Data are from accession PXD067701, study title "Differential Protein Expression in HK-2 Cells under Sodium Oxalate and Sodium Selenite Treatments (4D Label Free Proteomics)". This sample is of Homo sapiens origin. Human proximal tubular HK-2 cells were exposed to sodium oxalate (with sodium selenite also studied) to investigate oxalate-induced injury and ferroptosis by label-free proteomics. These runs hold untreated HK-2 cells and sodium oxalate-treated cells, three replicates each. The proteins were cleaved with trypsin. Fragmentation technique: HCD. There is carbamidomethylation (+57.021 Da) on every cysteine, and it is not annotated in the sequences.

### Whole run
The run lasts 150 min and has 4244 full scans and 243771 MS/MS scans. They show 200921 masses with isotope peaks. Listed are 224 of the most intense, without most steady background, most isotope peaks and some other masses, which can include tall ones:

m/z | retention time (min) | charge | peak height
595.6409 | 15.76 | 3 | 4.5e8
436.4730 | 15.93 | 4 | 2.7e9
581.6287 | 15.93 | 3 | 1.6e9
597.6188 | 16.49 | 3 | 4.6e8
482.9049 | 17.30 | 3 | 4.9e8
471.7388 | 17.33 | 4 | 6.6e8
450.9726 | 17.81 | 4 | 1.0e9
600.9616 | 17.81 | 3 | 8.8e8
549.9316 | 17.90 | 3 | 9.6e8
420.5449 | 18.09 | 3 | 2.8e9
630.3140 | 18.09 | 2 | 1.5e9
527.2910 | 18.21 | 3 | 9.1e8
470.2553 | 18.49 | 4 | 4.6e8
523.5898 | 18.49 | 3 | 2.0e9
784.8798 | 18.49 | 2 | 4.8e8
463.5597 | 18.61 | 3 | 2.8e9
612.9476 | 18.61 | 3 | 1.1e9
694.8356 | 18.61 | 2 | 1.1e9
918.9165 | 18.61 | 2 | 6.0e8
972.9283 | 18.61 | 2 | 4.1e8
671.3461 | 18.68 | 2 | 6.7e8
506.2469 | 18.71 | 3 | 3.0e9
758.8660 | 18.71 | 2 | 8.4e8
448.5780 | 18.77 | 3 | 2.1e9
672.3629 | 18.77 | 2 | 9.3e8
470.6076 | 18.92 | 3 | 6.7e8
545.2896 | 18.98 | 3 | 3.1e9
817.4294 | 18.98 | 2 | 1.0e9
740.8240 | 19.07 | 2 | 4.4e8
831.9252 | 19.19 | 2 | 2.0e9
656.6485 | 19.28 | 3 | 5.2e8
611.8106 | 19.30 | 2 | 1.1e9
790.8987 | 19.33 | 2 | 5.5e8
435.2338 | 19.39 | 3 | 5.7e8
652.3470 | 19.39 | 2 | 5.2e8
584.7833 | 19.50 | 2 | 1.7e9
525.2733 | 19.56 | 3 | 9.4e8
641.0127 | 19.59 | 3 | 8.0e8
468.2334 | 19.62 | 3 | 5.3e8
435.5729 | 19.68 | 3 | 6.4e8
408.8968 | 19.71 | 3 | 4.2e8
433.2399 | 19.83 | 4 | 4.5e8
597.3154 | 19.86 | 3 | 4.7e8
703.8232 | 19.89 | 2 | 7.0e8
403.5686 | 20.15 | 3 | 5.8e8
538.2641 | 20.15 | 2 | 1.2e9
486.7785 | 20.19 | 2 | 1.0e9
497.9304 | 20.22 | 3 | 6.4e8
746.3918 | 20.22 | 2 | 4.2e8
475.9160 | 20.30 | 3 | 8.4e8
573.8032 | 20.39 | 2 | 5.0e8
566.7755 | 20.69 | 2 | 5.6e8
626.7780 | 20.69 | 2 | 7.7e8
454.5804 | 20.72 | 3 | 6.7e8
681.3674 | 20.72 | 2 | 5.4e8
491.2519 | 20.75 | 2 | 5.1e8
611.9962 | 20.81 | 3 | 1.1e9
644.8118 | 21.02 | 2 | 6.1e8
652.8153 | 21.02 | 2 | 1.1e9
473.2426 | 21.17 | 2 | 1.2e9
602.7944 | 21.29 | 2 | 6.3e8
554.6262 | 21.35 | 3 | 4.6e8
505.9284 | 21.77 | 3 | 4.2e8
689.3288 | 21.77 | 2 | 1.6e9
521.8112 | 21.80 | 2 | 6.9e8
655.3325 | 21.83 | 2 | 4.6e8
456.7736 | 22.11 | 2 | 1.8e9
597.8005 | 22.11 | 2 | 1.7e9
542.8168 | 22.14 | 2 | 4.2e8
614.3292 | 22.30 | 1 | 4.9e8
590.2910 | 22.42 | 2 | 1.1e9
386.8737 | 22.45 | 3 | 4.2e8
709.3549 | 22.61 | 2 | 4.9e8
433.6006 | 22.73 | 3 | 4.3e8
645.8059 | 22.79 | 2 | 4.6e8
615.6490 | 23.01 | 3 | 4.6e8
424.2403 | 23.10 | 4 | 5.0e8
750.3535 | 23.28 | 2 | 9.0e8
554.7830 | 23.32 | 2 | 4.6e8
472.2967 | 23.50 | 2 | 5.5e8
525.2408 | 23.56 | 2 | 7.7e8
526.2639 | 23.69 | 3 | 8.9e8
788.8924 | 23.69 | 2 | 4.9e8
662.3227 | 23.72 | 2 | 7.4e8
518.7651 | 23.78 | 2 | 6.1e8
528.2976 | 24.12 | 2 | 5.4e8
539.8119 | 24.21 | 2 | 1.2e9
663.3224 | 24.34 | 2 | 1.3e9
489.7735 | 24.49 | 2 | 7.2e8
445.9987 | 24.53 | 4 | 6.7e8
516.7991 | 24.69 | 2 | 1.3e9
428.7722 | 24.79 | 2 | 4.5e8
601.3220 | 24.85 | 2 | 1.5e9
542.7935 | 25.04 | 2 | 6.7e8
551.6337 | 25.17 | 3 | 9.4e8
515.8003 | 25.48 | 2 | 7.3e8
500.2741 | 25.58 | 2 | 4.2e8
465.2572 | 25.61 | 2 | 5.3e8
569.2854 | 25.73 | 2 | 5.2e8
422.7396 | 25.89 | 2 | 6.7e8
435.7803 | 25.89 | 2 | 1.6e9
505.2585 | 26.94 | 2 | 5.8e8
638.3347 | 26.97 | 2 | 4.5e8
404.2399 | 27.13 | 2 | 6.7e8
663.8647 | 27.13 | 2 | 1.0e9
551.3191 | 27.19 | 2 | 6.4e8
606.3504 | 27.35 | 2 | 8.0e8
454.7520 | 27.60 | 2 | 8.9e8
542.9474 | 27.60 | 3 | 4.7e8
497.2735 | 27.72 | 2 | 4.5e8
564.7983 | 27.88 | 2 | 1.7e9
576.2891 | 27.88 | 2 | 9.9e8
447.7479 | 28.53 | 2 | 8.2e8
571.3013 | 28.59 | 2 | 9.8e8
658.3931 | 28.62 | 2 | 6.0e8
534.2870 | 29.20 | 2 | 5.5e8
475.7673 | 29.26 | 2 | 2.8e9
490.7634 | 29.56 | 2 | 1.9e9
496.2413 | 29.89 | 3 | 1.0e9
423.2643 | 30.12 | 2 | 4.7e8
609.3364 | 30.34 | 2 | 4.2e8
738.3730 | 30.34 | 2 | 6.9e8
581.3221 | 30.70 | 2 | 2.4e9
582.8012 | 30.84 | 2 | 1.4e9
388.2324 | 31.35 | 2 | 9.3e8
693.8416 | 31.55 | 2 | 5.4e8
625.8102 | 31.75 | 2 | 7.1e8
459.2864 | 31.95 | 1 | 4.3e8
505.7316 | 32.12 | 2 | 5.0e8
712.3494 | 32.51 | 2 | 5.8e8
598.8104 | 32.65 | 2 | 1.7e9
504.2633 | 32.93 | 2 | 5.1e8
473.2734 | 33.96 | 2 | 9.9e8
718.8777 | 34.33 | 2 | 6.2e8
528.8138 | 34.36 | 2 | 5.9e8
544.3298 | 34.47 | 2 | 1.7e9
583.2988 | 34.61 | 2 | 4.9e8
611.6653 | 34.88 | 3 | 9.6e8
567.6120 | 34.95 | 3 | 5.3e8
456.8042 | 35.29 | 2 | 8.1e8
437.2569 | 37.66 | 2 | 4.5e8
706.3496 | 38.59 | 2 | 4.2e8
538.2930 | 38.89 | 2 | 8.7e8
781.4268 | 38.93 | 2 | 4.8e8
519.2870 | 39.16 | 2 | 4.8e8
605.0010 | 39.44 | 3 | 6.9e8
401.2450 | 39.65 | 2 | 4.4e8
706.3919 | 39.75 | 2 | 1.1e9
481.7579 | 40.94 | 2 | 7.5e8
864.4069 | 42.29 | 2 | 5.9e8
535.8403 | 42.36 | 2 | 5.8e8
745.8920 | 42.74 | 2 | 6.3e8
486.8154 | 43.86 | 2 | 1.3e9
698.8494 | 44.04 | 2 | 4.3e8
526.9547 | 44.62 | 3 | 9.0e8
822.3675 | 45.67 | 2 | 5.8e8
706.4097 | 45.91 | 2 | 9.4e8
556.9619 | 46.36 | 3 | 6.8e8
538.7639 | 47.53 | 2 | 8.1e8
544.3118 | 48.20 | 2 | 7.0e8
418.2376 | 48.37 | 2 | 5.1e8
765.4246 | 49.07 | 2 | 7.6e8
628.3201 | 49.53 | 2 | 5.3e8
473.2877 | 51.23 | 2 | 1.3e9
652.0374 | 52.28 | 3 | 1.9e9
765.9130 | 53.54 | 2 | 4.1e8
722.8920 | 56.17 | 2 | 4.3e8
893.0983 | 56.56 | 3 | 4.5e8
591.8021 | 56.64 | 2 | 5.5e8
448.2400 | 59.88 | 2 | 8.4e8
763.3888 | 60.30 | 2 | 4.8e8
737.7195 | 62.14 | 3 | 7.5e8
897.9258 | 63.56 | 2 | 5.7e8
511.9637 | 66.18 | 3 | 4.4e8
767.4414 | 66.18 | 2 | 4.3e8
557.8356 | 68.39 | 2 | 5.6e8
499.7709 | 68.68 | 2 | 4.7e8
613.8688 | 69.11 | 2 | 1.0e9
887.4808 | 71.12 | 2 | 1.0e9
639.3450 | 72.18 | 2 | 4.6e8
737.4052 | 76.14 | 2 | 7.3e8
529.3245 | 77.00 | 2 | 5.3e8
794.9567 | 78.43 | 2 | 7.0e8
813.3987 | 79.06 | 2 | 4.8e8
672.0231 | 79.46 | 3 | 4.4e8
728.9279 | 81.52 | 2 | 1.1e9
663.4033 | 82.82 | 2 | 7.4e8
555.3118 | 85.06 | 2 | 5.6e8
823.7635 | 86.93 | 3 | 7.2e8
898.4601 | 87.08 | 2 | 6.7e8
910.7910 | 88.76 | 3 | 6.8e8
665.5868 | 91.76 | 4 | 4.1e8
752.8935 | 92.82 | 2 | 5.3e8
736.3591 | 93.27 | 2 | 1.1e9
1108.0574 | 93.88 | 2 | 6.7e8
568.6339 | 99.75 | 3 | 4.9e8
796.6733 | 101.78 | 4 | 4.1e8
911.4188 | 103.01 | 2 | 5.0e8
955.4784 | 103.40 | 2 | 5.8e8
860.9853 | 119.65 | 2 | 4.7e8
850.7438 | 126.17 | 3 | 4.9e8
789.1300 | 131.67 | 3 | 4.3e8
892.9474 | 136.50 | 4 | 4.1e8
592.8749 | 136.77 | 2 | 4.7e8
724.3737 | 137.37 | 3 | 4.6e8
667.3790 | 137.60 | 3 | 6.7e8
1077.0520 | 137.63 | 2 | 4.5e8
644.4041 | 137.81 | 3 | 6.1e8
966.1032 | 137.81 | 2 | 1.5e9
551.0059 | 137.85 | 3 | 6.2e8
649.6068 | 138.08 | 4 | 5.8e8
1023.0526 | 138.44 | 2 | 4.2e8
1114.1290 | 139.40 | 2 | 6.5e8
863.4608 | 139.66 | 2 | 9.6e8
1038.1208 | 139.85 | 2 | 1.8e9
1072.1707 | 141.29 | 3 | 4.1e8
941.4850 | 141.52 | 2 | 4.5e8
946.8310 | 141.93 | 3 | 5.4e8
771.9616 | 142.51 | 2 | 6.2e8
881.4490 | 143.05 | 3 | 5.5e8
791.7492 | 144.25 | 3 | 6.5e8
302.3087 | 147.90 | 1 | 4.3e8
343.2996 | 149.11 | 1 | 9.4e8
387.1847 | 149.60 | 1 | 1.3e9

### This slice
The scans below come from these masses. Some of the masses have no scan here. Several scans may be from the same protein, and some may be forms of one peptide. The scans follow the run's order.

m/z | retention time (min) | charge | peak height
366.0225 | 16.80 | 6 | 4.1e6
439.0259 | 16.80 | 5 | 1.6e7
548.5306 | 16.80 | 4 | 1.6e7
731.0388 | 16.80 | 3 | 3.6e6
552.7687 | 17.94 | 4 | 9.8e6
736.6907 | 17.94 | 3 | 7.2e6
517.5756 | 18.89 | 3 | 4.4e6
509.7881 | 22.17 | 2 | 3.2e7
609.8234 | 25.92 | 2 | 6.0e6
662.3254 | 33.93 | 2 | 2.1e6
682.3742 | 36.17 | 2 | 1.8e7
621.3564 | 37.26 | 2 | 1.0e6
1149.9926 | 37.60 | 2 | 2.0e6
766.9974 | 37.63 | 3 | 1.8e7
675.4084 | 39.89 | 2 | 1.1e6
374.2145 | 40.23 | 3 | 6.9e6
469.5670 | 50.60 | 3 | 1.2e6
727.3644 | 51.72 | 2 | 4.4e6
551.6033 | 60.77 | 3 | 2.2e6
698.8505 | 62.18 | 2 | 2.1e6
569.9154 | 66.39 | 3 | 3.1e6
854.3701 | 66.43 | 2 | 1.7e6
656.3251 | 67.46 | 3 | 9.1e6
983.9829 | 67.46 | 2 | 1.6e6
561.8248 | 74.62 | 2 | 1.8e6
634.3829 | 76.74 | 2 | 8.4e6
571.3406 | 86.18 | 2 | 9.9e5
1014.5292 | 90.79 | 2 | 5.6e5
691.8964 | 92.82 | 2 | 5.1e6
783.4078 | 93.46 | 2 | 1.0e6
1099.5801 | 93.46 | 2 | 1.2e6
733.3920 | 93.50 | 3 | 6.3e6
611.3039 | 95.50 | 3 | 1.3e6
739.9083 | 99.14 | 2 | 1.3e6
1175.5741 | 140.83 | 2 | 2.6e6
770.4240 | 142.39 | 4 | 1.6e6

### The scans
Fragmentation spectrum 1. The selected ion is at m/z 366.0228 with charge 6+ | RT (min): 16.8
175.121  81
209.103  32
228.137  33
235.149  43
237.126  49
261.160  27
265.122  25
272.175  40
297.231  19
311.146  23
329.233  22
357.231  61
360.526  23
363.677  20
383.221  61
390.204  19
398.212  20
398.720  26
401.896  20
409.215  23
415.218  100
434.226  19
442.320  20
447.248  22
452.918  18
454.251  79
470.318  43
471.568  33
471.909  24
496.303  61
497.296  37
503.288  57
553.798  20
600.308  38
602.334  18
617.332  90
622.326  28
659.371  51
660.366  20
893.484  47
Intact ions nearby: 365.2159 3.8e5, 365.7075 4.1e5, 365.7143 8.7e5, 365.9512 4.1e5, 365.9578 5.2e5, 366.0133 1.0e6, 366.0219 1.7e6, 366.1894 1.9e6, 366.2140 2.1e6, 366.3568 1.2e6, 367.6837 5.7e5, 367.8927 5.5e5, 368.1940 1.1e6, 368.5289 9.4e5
Best match: GDKPVTYEEAHAPHYIAHR (confidence 90%)
Matched peaks: 175.121 [y1]; 383.221 [y3]; 496.303 [y4]; 659.371 [y5]; 398.720 [y6^2]; 893.484 [y7]; 447.248 [y7^2]; 398.212 [b4]; 390.204 [y6-NH3^2]

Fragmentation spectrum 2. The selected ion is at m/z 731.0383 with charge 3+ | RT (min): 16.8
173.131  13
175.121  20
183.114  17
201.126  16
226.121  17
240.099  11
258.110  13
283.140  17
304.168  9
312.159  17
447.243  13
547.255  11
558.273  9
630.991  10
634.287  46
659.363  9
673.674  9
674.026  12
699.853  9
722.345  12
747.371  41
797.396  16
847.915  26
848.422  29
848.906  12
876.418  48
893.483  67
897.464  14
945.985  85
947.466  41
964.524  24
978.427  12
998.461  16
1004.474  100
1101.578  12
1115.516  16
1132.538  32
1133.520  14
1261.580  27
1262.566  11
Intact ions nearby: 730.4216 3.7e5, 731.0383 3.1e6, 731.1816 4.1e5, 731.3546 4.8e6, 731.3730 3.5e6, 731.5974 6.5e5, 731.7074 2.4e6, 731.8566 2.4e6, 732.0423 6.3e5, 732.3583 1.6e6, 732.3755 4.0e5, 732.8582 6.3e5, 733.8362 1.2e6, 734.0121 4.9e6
The same neutral mass as scan 1, in a different charge state and at about the same time. The peaks in common include that scan's y1, y5, y7 and y7^2.
Best match: GDKPVTYEEAHAPHYIAHR (confidence 90%)
Matched peaks: 175.121 [y1]; 659.363 [y5]; 893.483 [y7]; 447.243 [y7^2]; 964.524 [y8]; 1101.578 [y9]; 797.396 [y13^2]; 847.915 [y14^2]; 897.464 [y15^2]; 945.985 [y16^2]; 630.991 [y16^3]; 283.140 [b3-H2O]; 848.422 [y14^2+i]

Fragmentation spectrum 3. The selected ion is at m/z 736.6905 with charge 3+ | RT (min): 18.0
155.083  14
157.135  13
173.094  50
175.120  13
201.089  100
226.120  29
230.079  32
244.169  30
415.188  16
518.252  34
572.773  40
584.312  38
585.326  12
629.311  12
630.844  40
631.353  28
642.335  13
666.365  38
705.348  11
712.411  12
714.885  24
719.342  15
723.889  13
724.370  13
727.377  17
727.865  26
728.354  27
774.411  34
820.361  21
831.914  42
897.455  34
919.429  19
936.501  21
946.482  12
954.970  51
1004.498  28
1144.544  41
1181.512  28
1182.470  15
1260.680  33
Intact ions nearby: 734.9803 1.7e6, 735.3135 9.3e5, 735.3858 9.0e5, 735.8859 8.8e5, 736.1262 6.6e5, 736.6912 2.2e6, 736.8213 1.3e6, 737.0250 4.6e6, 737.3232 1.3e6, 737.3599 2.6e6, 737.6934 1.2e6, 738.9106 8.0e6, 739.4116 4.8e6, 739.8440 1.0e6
Best match: AEVDMDTDAPQVSHKPGGEPK (confidence 90%)
Matched peaks: 244.169 [y2]; 584.312 [y6]; 712.411 [y7]; 936.501 [y9]; 1260.680 [y12]; 630.844 [y12^2]; 666.365 [y13^2]; 723.889 [y14^2]; 774.411 [y15^2]; 831.914 [y16^2]; 897.455 [y17^2]; 954.970 [y18^2]; 1004.498 [y19^2]; 201.089 [b2]; 415.188 [b4]; 714.885 [y14-H2O^2]; 173.094 [a2]

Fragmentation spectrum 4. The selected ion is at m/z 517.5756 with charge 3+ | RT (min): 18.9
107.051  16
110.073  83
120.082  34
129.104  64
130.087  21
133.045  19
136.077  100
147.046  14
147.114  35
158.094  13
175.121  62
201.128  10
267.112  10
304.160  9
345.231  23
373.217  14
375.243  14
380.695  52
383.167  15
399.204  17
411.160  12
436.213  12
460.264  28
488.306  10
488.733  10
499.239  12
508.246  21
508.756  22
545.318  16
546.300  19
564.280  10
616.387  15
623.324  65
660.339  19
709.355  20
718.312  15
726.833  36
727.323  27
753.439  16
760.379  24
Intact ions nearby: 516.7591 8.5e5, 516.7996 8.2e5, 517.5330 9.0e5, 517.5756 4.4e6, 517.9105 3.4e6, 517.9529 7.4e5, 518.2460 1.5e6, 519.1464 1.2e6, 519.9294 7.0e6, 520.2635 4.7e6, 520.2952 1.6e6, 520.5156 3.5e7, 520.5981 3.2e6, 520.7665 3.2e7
Best match: CDTYLTHDSPSVR (confidence 35%); alternatively anything else (confidence 65%)
Matched peaks: 175.121 [y1]; 660.339 [y6]; 399.204 [y7^2]; 158.094 [y1-NH3]; 133.045 [a1]; 110.073 [imm(H)]; 136.077 [imm(Y)]

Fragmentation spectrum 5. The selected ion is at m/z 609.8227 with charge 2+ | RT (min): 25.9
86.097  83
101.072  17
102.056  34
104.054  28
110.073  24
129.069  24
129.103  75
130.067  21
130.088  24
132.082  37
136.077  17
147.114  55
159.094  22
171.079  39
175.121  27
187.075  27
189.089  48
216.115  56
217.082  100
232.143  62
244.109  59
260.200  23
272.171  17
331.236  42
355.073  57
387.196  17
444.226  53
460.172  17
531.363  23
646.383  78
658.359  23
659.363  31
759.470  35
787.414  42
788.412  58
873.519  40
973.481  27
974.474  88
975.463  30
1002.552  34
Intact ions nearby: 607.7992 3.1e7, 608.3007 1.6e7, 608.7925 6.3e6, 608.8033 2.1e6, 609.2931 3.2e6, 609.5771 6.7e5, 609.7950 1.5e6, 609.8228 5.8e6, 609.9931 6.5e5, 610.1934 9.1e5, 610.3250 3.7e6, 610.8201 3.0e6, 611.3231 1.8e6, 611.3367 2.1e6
Best match: TDENIDTVALK (confidence 99%)
Matched peaks: 147.114 [y1]; 260.200 [y2]; 331.236 [y3]; 646.383 [y6]; 759.470 [y7]; 873.519 [y8]; 1002.552 [y9]; 217.082 [b2]; 460.172 [b4]; 129.103 [y1-H2O]; 130.088 [y1-NH3]; 189.089 [a2]; 86.097 [imm(L/I)]; 102.056 [imm(E)]

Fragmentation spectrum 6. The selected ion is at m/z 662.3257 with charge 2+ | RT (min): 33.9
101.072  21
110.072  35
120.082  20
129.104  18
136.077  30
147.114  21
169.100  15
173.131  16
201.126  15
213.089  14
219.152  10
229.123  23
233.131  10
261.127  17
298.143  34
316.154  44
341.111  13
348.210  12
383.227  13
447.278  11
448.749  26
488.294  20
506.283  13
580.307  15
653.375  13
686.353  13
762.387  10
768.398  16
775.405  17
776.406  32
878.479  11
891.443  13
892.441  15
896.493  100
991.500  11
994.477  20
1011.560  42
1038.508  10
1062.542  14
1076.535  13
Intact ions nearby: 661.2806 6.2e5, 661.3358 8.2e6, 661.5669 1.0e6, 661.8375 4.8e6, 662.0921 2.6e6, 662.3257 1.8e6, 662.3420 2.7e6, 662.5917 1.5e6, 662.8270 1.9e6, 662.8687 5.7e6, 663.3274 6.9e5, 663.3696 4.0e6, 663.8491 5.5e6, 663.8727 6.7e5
Best match: ETVNDYNPLMK (confidence 60%); alternatively anything else (confidence 40%)
Matched peaks: 147.114 [y1]; 488.294 [y4]; 994.477 [y8]; 129.104 [y1-H2O]; 261.127 [y2-NH3]; 213.089 [b2-H2O]; 136.077 [imm(Y)]

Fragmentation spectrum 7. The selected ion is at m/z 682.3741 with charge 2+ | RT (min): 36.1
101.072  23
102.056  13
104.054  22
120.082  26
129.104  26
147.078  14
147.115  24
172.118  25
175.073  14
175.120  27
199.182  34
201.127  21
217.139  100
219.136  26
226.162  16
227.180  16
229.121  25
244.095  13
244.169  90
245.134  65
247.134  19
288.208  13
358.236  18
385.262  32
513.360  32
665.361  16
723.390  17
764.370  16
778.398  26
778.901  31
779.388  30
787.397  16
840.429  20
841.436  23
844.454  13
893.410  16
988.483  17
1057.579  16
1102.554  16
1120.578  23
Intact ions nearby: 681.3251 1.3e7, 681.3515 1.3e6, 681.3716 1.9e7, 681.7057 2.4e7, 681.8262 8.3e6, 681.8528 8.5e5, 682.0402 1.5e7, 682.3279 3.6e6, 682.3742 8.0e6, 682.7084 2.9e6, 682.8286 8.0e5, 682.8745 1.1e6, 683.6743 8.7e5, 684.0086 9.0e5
Best match: none found

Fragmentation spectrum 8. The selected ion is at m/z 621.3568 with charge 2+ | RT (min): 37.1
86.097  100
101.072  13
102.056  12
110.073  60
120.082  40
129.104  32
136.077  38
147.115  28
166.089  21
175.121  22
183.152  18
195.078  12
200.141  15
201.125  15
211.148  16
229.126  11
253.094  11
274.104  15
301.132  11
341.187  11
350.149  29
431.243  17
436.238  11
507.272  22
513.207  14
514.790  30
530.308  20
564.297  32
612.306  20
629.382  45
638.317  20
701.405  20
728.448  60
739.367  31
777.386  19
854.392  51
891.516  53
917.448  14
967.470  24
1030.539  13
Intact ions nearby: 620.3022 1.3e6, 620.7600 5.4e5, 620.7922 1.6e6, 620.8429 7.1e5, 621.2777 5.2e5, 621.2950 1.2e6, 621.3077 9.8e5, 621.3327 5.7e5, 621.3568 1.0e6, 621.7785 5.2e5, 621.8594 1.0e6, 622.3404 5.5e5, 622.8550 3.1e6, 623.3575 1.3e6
Best match: unknown

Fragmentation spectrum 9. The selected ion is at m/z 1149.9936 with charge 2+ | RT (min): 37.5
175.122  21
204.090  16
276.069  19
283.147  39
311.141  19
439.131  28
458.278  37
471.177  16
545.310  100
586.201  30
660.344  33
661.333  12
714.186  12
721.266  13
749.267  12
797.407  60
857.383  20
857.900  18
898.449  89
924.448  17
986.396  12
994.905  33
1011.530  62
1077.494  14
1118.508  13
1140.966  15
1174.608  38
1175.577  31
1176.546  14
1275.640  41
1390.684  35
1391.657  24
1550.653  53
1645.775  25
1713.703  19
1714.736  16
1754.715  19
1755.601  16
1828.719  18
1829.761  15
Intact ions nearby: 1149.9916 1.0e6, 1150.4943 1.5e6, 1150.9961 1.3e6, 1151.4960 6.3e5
Best match: FYCDYCDTYLTHDSPSVR (confidence 99%)
Matched peaks: 175.122 [y1]; 458.278 [y4]; 545.310 [y5]; 660.344 [y6]; 797.407 [y7]; 898.449 [y8]; 1011.530 [y9]; 1174.608 [y10]; 1275.640 [y11]; 1390.684 [y12]; 857.383 [y14^2]; 994.905 [y16^2]; 311.141 [b2]; 471.177 [b3]; 586.201 [b4]; 749.267 [b5]; 986.396 [y16-NH3^2]; 283.147 [a2]; 1140.966 [precursor-H2O^2]; 276.069 [internal CD]; 439.131 [internal YCD]

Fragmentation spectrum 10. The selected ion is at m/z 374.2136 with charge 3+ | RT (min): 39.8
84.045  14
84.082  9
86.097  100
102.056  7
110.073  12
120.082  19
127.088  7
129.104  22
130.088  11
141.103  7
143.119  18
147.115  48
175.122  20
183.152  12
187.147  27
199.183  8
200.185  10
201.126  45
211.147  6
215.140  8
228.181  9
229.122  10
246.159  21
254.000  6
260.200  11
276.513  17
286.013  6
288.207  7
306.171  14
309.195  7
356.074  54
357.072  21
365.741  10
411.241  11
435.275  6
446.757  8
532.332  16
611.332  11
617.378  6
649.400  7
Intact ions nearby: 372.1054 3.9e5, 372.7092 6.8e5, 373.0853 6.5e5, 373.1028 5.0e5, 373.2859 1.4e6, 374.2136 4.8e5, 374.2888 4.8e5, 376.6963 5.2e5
Best match: DLAPLHLDAR (confidence 98%)
Matched peaks: 175.122 [y1]; 246.159 [y2]; 611.332 [y5]; 306.171 [y5^2]; 411.241 [y7^2]; 446.757 [y8^2]; 229.122 [b2]; 201.126 [a2]; 86.097 [imm(L/I)]; 110.073 [imm(H)]

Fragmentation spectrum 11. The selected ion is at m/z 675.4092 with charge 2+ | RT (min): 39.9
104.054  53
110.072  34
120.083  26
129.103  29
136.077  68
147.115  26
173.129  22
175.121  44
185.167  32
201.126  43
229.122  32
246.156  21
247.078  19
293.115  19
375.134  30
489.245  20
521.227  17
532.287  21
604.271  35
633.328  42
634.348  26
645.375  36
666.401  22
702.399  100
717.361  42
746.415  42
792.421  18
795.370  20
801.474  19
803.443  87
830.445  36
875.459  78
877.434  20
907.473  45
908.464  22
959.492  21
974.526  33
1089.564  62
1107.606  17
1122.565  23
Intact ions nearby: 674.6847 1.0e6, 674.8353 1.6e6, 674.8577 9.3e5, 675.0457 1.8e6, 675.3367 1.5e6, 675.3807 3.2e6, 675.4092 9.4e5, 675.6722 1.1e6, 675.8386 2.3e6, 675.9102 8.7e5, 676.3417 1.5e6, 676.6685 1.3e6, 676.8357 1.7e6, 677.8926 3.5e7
Best match: QGHLLLIGVSGAGK (confidence 40%); alternatively anything else (confidence 60%)
Matched peaks: 147.115 [y1]; 801.474 [y9]; 129.103 [y1-H2O]; 532.287 [b5-NH3]; 645.375 [b6-NH3]; 666.401 [precursor-H2O^2]; 110.072 [imm(H)]

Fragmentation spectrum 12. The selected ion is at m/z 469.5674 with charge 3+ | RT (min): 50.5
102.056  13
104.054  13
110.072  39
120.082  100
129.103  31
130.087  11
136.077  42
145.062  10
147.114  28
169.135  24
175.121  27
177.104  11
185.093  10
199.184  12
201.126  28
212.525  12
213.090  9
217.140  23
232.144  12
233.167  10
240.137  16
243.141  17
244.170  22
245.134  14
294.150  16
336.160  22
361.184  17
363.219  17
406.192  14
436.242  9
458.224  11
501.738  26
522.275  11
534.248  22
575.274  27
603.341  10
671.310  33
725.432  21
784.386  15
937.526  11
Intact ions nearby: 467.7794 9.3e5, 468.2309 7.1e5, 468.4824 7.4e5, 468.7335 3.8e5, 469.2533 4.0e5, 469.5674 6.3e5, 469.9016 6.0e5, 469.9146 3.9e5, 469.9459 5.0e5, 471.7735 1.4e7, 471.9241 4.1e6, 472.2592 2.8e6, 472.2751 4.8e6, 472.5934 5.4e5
Best match: GSLFSMLHQACR (confidence 99%)
Matched peaks: 175.121 [y1]; 406.192 [y3]; 534.248 [y4]; 671.310 [y5]; 336.160 [y5^2]; 784.386 [y6]; 458.224 [y7^2]; 501.738 [y8^2]; 575.274 [y9^2]; 145.062 [b2]; 240.137 [b3-H2O]; 201.126 [internal SL]; 217.140 [internal ML-CO]; 245.134 [internal ML]; 104.054 [imm(M)]; 110.072 [imm(H)]; 120.082 [imm(F)]

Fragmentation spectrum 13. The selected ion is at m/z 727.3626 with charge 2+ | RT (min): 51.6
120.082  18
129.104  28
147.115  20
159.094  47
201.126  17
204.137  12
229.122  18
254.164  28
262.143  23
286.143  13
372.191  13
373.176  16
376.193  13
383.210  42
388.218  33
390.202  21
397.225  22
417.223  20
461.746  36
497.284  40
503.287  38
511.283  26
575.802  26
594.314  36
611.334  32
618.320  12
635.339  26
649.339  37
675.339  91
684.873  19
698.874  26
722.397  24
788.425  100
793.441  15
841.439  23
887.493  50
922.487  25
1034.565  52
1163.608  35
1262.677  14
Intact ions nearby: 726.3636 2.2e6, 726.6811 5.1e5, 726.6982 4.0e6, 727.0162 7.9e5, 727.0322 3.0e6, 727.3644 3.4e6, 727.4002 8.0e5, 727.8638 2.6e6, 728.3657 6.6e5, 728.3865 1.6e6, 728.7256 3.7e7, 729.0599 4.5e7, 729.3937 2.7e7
Best match: GDWSTEALYQVGK (confidence 40%); alternatively anything else (confidence 60%)
Matched peaks: 147.115 [y1]; 204.137 [y2]; 594.314 [y5]; 129.104 [y1-H2O]; 159.094 [imm(W)]

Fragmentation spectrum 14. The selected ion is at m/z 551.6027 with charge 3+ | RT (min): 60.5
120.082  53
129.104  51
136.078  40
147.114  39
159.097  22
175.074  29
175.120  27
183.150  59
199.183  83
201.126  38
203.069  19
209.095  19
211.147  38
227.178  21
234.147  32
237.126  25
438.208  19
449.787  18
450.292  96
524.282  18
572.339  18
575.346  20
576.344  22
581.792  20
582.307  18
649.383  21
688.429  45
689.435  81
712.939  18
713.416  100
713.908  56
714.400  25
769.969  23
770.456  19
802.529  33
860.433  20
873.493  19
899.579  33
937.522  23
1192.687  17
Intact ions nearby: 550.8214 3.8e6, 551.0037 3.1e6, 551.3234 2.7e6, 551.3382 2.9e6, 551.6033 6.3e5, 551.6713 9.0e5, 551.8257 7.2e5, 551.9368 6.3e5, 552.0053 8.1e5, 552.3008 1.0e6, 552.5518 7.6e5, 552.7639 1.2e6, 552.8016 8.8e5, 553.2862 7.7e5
Best match: EPTYDAEFQHFLR (confidence 60%); alternatively anything else (confidence 40%)
Matched peaks: 175.120 [y1]; 572.339 [y4]; 524.282 [y8^2]; 581.792 [y9^2]; 209.095 [b2-H2O]; 120.082 [imm(F)]; 136.078 [imm(Y)]

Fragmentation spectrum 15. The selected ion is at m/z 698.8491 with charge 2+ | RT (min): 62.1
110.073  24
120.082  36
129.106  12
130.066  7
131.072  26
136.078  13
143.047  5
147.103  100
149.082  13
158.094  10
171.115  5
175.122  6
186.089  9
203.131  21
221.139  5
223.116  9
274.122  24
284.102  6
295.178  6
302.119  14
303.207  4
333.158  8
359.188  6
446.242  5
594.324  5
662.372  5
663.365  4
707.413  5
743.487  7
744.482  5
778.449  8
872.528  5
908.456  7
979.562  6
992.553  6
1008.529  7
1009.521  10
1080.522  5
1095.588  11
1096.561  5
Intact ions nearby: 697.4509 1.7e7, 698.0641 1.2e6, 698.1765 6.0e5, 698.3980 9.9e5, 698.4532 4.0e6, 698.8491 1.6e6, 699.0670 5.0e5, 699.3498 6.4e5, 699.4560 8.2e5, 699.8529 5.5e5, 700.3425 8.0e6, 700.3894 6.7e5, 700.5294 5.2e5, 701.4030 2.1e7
Best match: DWSTEALYQVGK (confidence 99%)
Matched peaks: 303.207 [y3]; 594.324 [y5]; 707.413 [y6]; 778.449 [y7]; 1008.529 [y9]; 1095.588 [y10]; 302.119 [b2]; 284.102 [b2-H2O]; 274.122 [a2]; 136.078 [imm(Y)]

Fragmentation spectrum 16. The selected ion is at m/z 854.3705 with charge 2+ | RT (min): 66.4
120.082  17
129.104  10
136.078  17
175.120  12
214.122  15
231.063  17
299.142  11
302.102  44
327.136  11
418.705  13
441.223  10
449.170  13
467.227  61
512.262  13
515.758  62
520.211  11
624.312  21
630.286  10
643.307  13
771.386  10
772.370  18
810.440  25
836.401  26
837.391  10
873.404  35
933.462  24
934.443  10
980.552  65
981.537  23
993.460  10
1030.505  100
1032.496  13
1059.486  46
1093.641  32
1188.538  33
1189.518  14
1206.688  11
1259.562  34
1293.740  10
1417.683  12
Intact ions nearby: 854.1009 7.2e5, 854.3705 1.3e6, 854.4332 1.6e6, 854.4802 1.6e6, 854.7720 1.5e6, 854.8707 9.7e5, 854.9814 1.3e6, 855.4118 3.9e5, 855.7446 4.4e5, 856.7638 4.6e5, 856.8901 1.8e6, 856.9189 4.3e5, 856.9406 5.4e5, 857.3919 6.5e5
Best match: DDAFAEWTEMAHER (confidence 99%)
Matched peaks: 175.120 [y1]; 441.223 [y3]; 512.262 [y4]; 643.307 [y5]; 873.404 [y7]; 1059.486 [y8]; 1188.538 [y9]; 1259.562 [y10]; 630.286 [y10^2]; 231.063 [b2]; 302.102 [b3]; 449.170 [b4]; 520.211 [b5]; 120.082 [imm(F)]

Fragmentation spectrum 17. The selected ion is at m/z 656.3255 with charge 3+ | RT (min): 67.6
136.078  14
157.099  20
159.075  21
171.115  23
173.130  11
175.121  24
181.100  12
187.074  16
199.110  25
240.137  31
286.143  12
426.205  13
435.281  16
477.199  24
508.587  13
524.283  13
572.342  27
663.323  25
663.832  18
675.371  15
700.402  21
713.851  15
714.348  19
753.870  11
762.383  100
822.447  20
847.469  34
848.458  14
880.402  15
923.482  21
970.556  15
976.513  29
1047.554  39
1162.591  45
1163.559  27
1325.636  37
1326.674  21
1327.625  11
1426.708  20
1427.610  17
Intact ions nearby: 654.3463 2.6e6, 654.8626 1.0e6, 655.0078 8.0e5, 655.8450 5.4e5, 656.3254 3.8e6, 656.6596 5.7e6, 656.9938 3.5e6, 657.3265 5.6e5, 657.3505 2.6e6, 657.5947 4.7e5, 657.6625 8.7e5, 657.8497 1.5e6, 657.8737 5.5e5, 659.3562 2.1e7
Best match: GTVGEPTYDAEFQHFLR (confidence 99%)
Matched peaks: 175.121 [y1]; 435.281 [y3]; 572.342 [y4]; 700.402 [y5]; 847.469 [y6]; 976.513 [y7]; 1047.554 [y8]; 524.283 [y8^2]; 1162.591 [y9]; 1325.636 [y10]; 663.323 [y10^2]; 1426.708 [y11]; 713.851 [y11^2]; 762.383 [y12^2]; 159.075 [b2]; 753.870 [y12-NH3^2]; 240.137 [b3-H2O]; 426.205 [b5-H2O]; 157.099 [internal VG]; 171.115 [internal PT-CO]; 181.100 [internal PT-H2O]; 187.074 [internal GE]; 199.110 [internal PT]; 286.143 [internal VGE]; 136.078 [imm(Y)]; 714.348 [y11^2+i]

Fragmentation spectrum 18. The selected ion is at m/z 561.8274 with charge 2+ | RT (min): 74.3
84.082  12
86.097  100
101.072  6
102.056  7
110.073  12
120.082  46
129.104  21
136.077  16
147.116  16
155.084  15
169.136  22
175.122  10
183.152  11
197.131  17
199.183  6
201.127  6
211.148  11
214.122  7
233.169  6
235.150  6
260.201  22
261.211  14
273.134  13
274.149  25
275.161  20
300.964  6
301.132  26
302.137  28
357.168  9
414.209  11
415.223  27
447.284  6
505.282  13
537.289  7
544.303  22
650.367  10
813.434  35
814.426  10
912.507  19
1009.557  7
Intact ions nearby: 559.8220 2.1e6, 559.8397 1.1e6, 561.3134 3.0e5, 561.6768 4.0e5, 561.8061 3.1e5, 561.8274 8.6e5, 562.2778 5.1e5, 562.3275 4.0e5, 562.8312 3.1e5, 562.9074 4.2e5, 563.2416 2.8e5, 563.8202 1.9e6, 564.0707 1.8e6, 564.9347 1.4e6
Best match: LPVYLNFTR (confidence 99%)
Matched peaks: 175.122 [y1]; 537.289 [y4]; 650.367 [y5]; 813.434 [y6]; 912.507 [y7]; 1009.557 [y8]; 505.282 [y8^2]; 211.148 [b2]; 183.152 [a2]; 169.136 [internal PV-CO]; 197.131 [internal PV]; 86.097 [imm(L/I)]; 120.082 [imm(F)]; 136.077 [imm(Y)]

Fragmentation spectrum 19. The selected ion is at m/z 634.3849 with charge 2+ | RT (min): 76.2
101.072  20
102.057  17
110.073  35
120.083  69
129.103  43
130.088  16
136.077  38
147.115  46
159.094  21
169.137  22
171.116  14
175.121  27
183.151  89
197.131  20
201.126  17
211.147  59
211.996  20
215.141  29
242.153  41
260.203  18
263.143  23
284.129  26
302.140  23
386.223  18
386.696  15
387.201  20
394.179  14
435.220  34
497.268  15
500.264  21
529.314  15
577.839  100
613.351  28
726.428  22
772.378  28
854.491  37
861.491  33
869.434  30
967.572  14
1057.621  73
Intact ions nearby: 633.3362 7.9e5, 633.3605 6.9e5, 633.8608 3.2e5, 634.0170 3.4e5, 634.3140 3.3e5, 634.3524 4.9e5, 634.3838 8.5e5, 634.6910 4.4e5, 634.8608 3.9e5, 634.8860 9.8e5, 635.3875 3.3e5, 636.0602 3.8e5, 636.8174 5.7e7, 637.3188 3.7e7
Best match: LPPVSGSIIWAK (confidence 70%); alternatively anything else (confidence 30%)
Matched peaks: 147.115 [y1]; 861.491 [y8]; 1057.621 [y10]; 529.314 [y10^2]; 577.839 [y11^2]; 211.147 [b2]; 129.103 [y1-H2O]; 130.088 [y1-NH3]; 201.126 [y2-NH3]; 386.223 [y3-H2O]; 183.151 [a2]; 159.094 [imm(W)]

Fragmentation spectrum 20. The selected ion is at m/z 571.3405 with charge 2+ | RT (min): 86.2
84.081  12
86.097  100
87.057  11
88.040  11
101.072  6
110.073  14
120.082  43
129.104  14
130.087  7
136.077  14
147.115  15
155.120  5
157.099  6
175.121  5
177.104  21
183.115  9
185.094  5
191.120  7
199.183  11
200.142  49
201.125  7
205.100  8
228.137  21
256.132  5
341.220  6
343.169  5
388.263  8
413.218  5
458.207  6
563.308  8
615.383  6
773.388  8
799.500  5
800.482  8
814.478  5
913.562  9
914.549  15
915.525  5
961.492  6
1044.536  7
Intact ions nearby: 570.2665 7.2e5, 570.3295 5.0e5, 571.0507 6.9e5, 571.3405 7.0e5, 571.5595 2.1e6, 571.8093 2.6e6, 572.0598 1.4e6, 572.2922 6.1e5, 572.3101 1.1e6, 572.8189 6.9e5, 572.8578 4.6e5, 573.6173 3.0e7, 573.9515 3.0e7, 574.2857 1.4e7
Best match: NLDALLNQLK (confidence 99%)
Matched peaks: 147.115 [y1]; 388.263 [y3]; 615.383 [y5]; 799.500 [y7]; 914.549 [y8]; 228.137 [b2]; 343.169 [b3]; 129.104 [y1-H2O]; 130.087 [y1-NH3]; 87.057 [a1]; 200.142 [a2]; 341.220 [internal LLN]; 84.081 [imm(K-NH3)]; 86.097 [imm(L/I)]; 88.040 [imm(D)]; 101.072 [imm(Q)]

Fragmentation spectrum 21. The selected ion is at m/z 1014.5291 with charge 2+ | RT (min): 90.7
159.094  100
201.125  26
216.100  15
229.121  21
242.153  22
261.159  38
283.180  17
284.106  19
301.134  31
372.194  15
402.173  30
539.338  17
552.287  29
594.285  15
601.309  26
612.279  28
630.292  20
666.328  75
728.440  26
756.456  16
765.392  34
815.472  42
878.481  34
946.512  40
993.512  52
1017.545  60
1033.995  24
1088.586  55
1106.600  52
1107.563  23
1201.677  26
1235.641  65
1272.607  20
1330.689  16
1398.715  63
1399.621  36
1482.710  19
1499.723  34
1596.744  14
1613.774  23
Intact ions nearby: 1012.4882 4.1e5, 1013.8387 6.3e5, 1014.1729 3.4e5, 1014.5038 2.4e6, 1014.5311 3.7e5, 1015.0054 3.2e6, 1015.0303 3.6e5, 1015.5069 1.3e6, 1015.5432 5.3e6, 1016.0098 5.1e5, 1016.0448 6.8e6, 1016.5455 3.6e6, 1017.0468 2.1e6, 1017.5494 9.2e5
Best match: DDLNLHSYSNLPIWVNK (confidence 30%); alternatively anything else (confidence 70%)
Matched peaks: 261.159 [y2]; 1272.607 [b11]; 1482.710 [b13]; 159.094 [imm(W)]

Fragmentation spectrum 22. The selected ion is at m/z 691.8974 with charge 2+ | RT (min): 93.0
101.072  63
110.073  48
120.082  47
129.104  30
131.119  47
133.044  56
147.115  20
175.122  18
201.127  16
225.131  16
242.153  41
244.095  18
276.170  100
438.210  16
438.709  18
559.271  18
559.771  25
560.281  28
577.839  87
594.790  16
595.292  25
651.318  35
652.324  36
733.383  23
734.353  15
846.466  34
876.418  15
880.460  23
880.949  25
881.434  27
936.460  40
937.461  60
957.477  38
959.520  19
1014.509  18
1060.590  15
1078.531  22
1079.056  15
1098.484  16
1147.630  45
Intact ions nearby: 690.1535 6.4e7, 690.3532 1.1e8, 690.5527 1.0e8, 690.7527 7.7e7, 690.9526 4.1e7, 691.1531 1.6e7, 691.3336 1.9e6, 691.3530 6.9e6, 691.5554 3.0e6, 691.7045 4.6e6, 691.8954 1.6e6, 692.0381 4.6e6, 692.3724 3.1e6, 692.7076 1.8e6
Best match: DLPPVSGSIIWAK (confidence 60%); alternatively anything else (confidence 40%)
Matched peaks: 147.115 [y1]; 577.839 [y11^2]; 129.104 [y1-H2O]; 1147.630 [b11-H2O]; 201.127 [a2]

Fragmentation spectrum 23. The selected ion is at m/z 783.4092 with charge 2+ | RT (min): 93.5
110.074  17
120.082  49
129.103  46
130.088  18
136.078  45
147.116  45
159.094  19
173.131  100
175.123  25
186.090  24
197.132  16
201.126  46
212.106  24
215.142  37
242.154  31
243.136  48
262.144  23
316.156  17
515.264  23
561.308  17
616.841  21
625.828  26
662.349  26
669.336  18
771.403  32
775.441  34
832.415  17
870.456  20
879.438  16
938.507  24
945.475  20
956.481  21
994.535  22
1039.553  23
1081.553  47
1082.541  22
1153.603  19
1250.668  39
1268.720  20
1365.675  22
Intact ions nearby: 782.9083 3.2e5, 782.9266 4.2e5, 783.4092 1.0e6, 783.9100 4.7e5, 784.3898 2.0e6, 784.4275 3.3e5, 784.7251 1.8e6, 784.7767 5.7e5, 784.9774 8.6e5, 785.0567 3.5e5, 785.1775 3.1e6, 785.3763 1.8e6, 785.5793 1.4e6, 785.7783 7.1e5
Best match: SIDPNTYITWIDK (confidence 99%)
Matched peaks: 147.116 [y1]; 262.144 [y2]; 561.308 [y4]; 662.349 [y5]; 775.441 [y6]; 938.507 [y7]; 1039.553 [y8]; 1153.603 [y9]; 1250.668 [y10]; 625.828 [y10^2]; 1365.675 [y11]; 201.126 [b2]; 316.156 [b3]; 129.103 [y1-H2O]; 130.088 [y1-NH3]; 173.131 [a2]; 197.132 [internal IT-H2O]; 212.106 [internal PN]; 215.142 [internal IT]; 136.078 [imm(Y)]; 159.094 [imm(W)]

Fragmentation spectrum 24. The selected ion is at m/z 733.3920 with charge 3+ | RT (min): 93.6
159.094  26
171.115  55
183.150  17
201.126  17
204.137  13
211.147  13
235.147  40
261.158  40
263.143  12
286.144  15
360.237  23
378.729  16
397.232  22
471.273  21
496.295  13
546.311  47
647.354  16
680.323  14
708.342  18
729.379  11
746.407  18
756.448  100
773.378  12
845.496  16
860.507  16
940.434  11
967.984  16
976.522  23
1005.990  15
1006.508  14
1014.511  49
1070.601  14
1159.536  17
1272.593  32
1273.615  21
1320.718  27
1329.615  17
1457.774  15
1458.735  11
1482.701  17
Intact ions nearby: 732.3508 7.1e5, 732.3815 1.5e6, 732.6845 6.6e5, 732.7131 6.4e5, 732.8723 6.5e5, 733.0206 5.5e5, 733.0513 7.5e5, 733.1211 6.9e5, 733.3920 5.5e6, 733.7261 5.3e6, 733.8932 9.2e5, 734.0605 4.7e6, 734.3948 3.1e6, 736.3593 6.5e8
Best match: AVDDLNLHSYSNLPIWVNK (confidence 99%)
Matched peaks: 261.158 [y2]; 546.311 [y4]; 756.448 [y6]; 378.729 [y6^2]; 1070.601 [y9]; 1320.718 [y11]; 1457.774 [y12]; 729.379 [y12^2]; 1014.511 [y17^2]; 171.115 [b2]; 286.144 [b3]; 1329.615 [b12]; 1005.990 [y17-NH3^2]; 183.150 [internal LP-CO]; 211.147 [internal LP]; 496.295 [internal PIWV]; 159.094 [imm(W)]

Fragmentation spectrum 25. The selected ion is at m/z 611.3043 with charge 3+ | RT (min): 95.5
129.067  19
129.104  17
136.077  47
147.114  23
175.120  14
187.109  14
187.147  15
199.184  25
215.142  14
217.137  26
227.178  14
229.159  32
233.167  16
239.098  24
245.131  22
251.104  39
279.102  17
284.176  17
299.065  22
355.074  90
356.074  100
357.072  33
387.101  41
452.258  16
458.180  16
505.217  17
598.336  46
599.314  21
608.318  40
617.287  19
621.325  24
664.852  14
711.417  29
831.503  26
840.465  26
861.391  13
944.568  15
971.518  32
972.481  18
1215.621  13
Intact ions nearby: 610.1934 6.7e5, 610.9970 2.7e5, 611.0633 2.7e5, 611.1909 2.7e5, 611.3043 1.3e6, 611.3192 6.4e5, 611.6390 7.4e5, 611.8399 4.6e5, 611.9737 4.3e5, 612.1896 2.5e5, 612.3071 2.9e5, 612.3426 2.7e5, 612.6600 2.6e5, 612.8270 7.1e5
Best match: ECDVLPFMEIGSVAHK (confidence 99%)
Matched peaks: 147.114 [y1]; 284.176 [y2]; 598.336 [y6]; 711.417 [y7]; 840.465 [y8]; 971.518 [y9]; 1215.621 [y11]; 608.318 [y11^2]; 664.852 [y12^2]; 861.391 [b7]; 129.104 [y1-H2O]; 599.314 [y11-H2O^2]; 387.101 [b3-H2O]; 505.217 [internal PFME]

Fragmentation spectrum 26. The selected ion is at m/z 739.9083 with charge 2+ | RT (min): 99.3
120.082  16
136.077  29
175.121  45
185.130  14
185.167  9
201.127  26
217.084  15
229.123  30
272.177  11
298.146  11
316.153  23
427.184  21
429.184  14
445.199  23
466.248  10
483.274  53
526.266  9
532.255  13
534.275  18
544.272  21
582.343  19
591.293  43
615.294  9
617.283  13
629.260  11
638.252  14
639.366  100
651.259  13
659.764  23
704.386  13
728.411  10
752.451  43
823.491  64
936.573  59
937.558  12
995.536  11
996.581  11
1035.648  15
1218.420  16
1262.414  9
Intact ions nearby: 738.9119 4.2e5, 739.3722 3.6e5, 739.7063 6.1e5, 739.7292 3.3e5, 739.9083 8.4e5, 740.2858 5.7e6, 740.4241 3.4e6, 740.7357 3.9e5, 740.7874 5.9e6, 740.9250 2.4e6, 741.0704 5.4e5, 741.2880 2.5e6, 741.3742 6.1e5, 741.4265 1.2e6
Best match: IAEGIALVWESYK (confidence 35%); alternatively HAVHLRMSTRDR (confidence 10%); alternatively anything else (confidence 55%)
Different peptides fit this precursor.
Matched peaks (first sequence): 995.536 [y8]; 185.130 [b2]; 136.077 [imm(Y)]

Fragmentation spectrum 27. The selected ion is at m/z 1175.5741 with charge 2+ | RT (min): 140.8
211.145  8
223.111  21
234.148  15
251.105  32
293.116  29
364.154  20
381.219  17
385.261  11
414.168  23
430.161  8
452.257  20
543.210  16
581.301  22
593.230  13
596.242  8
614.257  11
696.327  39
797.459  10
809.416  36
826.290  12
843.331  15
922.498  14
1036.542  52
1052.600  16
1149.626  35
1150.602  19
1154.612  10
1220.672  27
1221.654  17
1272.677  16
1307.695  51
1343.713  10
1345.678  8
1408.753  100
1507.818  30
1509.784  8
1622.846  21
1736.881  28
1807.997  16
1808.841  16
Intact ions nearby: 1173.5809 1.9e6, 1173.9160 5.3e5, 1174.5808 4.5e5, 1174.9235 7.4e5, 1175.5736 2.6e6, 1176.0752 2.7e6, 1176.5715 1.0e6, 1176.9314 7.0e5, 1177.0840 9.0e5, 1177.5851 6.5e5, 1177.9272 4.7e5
Best match: SYYEANDVTSAINIIDEAFSK (confidence 99%)
Matched peaks: 234.148 [y2]; 381.219 [y3]; 452.257 [y4]; 581.301 [y5]; 696.327 [y6]; 809.416 [y7]; 922.498 [y8]; 1036.542 [y9]; 1149.626 [y10]; 1220.672 [y11]; 1307.695 [y12]; 1408.753 [y13]; 1507.818 [y14]; 1622.846 [y15]; 1736.881 [y16]; 251.105 [b2]; 414.168 [b3]; 543.210 [b4]; 614.257 [b5]; 843.331 [b7]; 596.242 [b5-H2O]; 826.290 [b7-NH3]; 223.111 [a2]; 293.116 [internal YE]; 364.154 [internal YEA]; 430.161 [internal EAND]

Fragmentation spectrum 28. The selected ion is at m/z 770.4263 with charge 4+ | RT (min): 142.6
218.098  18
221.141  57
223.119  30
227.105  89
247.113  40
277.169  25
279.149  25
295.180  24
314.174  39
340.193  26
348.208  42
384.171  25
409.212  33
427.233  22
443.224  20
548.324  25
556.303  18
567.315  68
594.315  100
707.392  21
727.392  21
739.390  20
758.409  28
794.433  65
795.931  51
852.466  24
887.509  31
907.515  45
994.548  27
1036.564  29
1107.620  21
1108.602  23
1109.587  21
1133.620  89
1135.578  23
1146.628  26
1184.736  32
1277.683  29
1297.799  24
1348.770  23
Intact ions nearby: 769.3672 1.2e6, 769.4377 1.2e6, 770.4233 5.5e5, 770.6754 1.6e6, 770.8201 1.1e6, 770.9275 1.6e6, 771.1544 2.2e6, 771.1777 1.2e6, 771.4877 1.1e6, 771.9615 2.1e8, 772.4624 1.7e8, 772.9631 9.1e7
Best match: IAELEMGLLHLQQNIEIPEISLPIHPM (confidence 90%)
Matched peaks: 247.113 [y2]; 384.171 [y3]; 594.315 [y5]; 707.392 [y6]; 794.433 [y7]; 907.515 [y8]; 1036.564 [y9]; 1133.620 [y10]; 567.315 [y10^2]; 314.174 [b3]; 556.303 [b5]; 795.931 [b14^2]; 852.466 [b15^2]; 227.105 [internal PE]; 340.193 [internal EIP]; 348.208 [internal PIH]

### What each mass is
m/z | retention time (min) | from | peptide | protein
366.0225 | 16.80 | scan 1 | GDKPVTYEEAHAPHYIAHR | MRPS24
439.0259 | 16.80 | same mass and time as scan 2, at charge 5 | GDKPVTYEEAHAPHYIAHR | MRPS24
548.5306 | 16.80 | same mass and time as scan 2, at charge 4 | GDKPVTYEEAHAPHYIAHR | MRPS24
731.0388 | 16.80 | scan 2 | GDKPVTYEEAHAPHYIAHR | MRPS24
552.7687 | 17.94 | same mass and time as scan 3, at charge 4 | AEVDMDTDAPQVSHKPGGEPK | DYNC1H1
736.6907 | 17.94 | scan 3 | AEVDMDTDAPQVSHKPGGEPK | DYNC1H1
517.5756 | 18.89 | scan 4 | CDTYLTHDSPSVR (only a guess) | SNRPC, if the peptide is right
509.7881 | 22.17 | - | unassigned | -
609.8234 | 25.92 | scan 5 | TDENIDTVALK | DYNC1H1
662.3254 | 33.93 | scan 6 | ETVNDYNPLMK (uncertain) | DYNC1H1, if the peptide is right
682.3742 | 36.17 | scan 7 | unassigned | -
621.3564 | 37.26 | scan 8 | unassigned | -
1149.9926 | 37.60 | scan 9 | FYCDYCDTYLTHDSPSVR | SNRPC
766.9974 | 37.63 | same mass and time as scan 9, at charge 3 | FYCDYCDTYLTHDSPSVR | SNRPC
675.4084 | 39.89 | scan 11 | QGHLLLIGVSGAGK (only a guess) | DYNC1H1, if the peptide is right
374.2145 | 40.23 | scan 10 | DLAPLHLDAR | GTF3C3
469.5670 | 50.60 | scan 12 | GSLFSMLHQACR | DYNC1H1
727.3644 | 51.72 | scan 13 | GDWSTEALYQVGK (only a guess) | DYNC1H1, if the peptide is right
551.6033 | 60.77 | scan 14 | EPTYDAEFQHFLR (uncertain) | DYNC1H1, if the peptide is right
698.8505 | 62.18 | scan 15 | DWSTEALYQVGK | DYNC1H1
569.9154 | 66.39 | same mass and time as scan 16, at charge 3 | DDAFAEWTEMAHER | WLS
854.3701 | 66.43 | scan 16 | DDAFAEWTEMAHER | WLS
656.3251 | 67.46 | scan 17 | GTVGEPTYDAEFQHFLR | DYNC1H1
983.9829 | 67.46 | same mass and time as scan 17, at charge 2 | GTVGEPTYDAEFQHFLR | DYNC1H1
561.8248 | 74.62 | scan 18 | LPVYLNFTR | DYNC1H1
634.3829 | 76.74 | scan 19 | LPPVSGSIIWAK (uncertain) | DYNC1H1, if the peptide is right
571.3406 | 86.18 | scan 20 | NLDALLNQLK | DYNC1H1
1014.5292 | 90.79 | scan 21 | DDLNLHSYSNLPIWVNK (only a guess) | DYNC1H1, if the peptide is right
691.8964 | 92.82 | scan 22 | DLPPVSGSIIWAK (uncertain) | DYNC1H1, if the peptide is right
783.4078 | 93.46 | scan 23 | SIDPNTYITWIDK | DYNC1H1
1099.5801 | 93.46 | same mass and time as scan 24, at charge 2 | AVDDLNLHSYSNLPIWVNK | DYNC1H1
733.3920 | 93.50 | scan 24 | AVDDLNLHSYSNLPIWVNK | DYNC1H1
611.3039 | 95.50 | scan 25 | ECDVLPFMEIGSVAHK | WLS
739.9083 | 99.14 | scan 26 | IAEGIALVWESYK (only a guess) | DYNC1H1, if the peptide is right
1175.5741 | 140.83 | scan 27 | SYYEANDVTSAINIIDEAFSK | GTF3C3
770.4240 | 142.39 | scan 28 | IAELEMGLLHLQQNIEIPEISLPIHPM | DYNC1H1

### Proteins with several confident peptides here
- Scans 3, 5, 12, 15, 17, 18, 20, 23, 24 and 28: 10 peptides of Cytoplasmic dynein 1 heavy chain 1 (DYNC1H1, Q14204). These scans cover residues 186-212, 884-902, 934-954, 1362-1371, 1732-1744, 2456-2467, 2846-2856, 3096-3107, 3894-3910 and 4607-4615 of its 4646 residues. Scans 6, 11, 13, 14, 19, 21, 22 and 26 may belong here too.
- Scans 10 and 27: 2 peptides of General transcription factor 3C polypeptide 3 (GTF3C3, Q9Y5Q9). These scans cover residues 299-319 and 484-493 of its 886 residues.
- Scans 16 and 25: 2 peptides of Protein wntless homolog (WLS, Q5T9L3). These scans cover residues 142-155 and 178-193 of its 541 residues.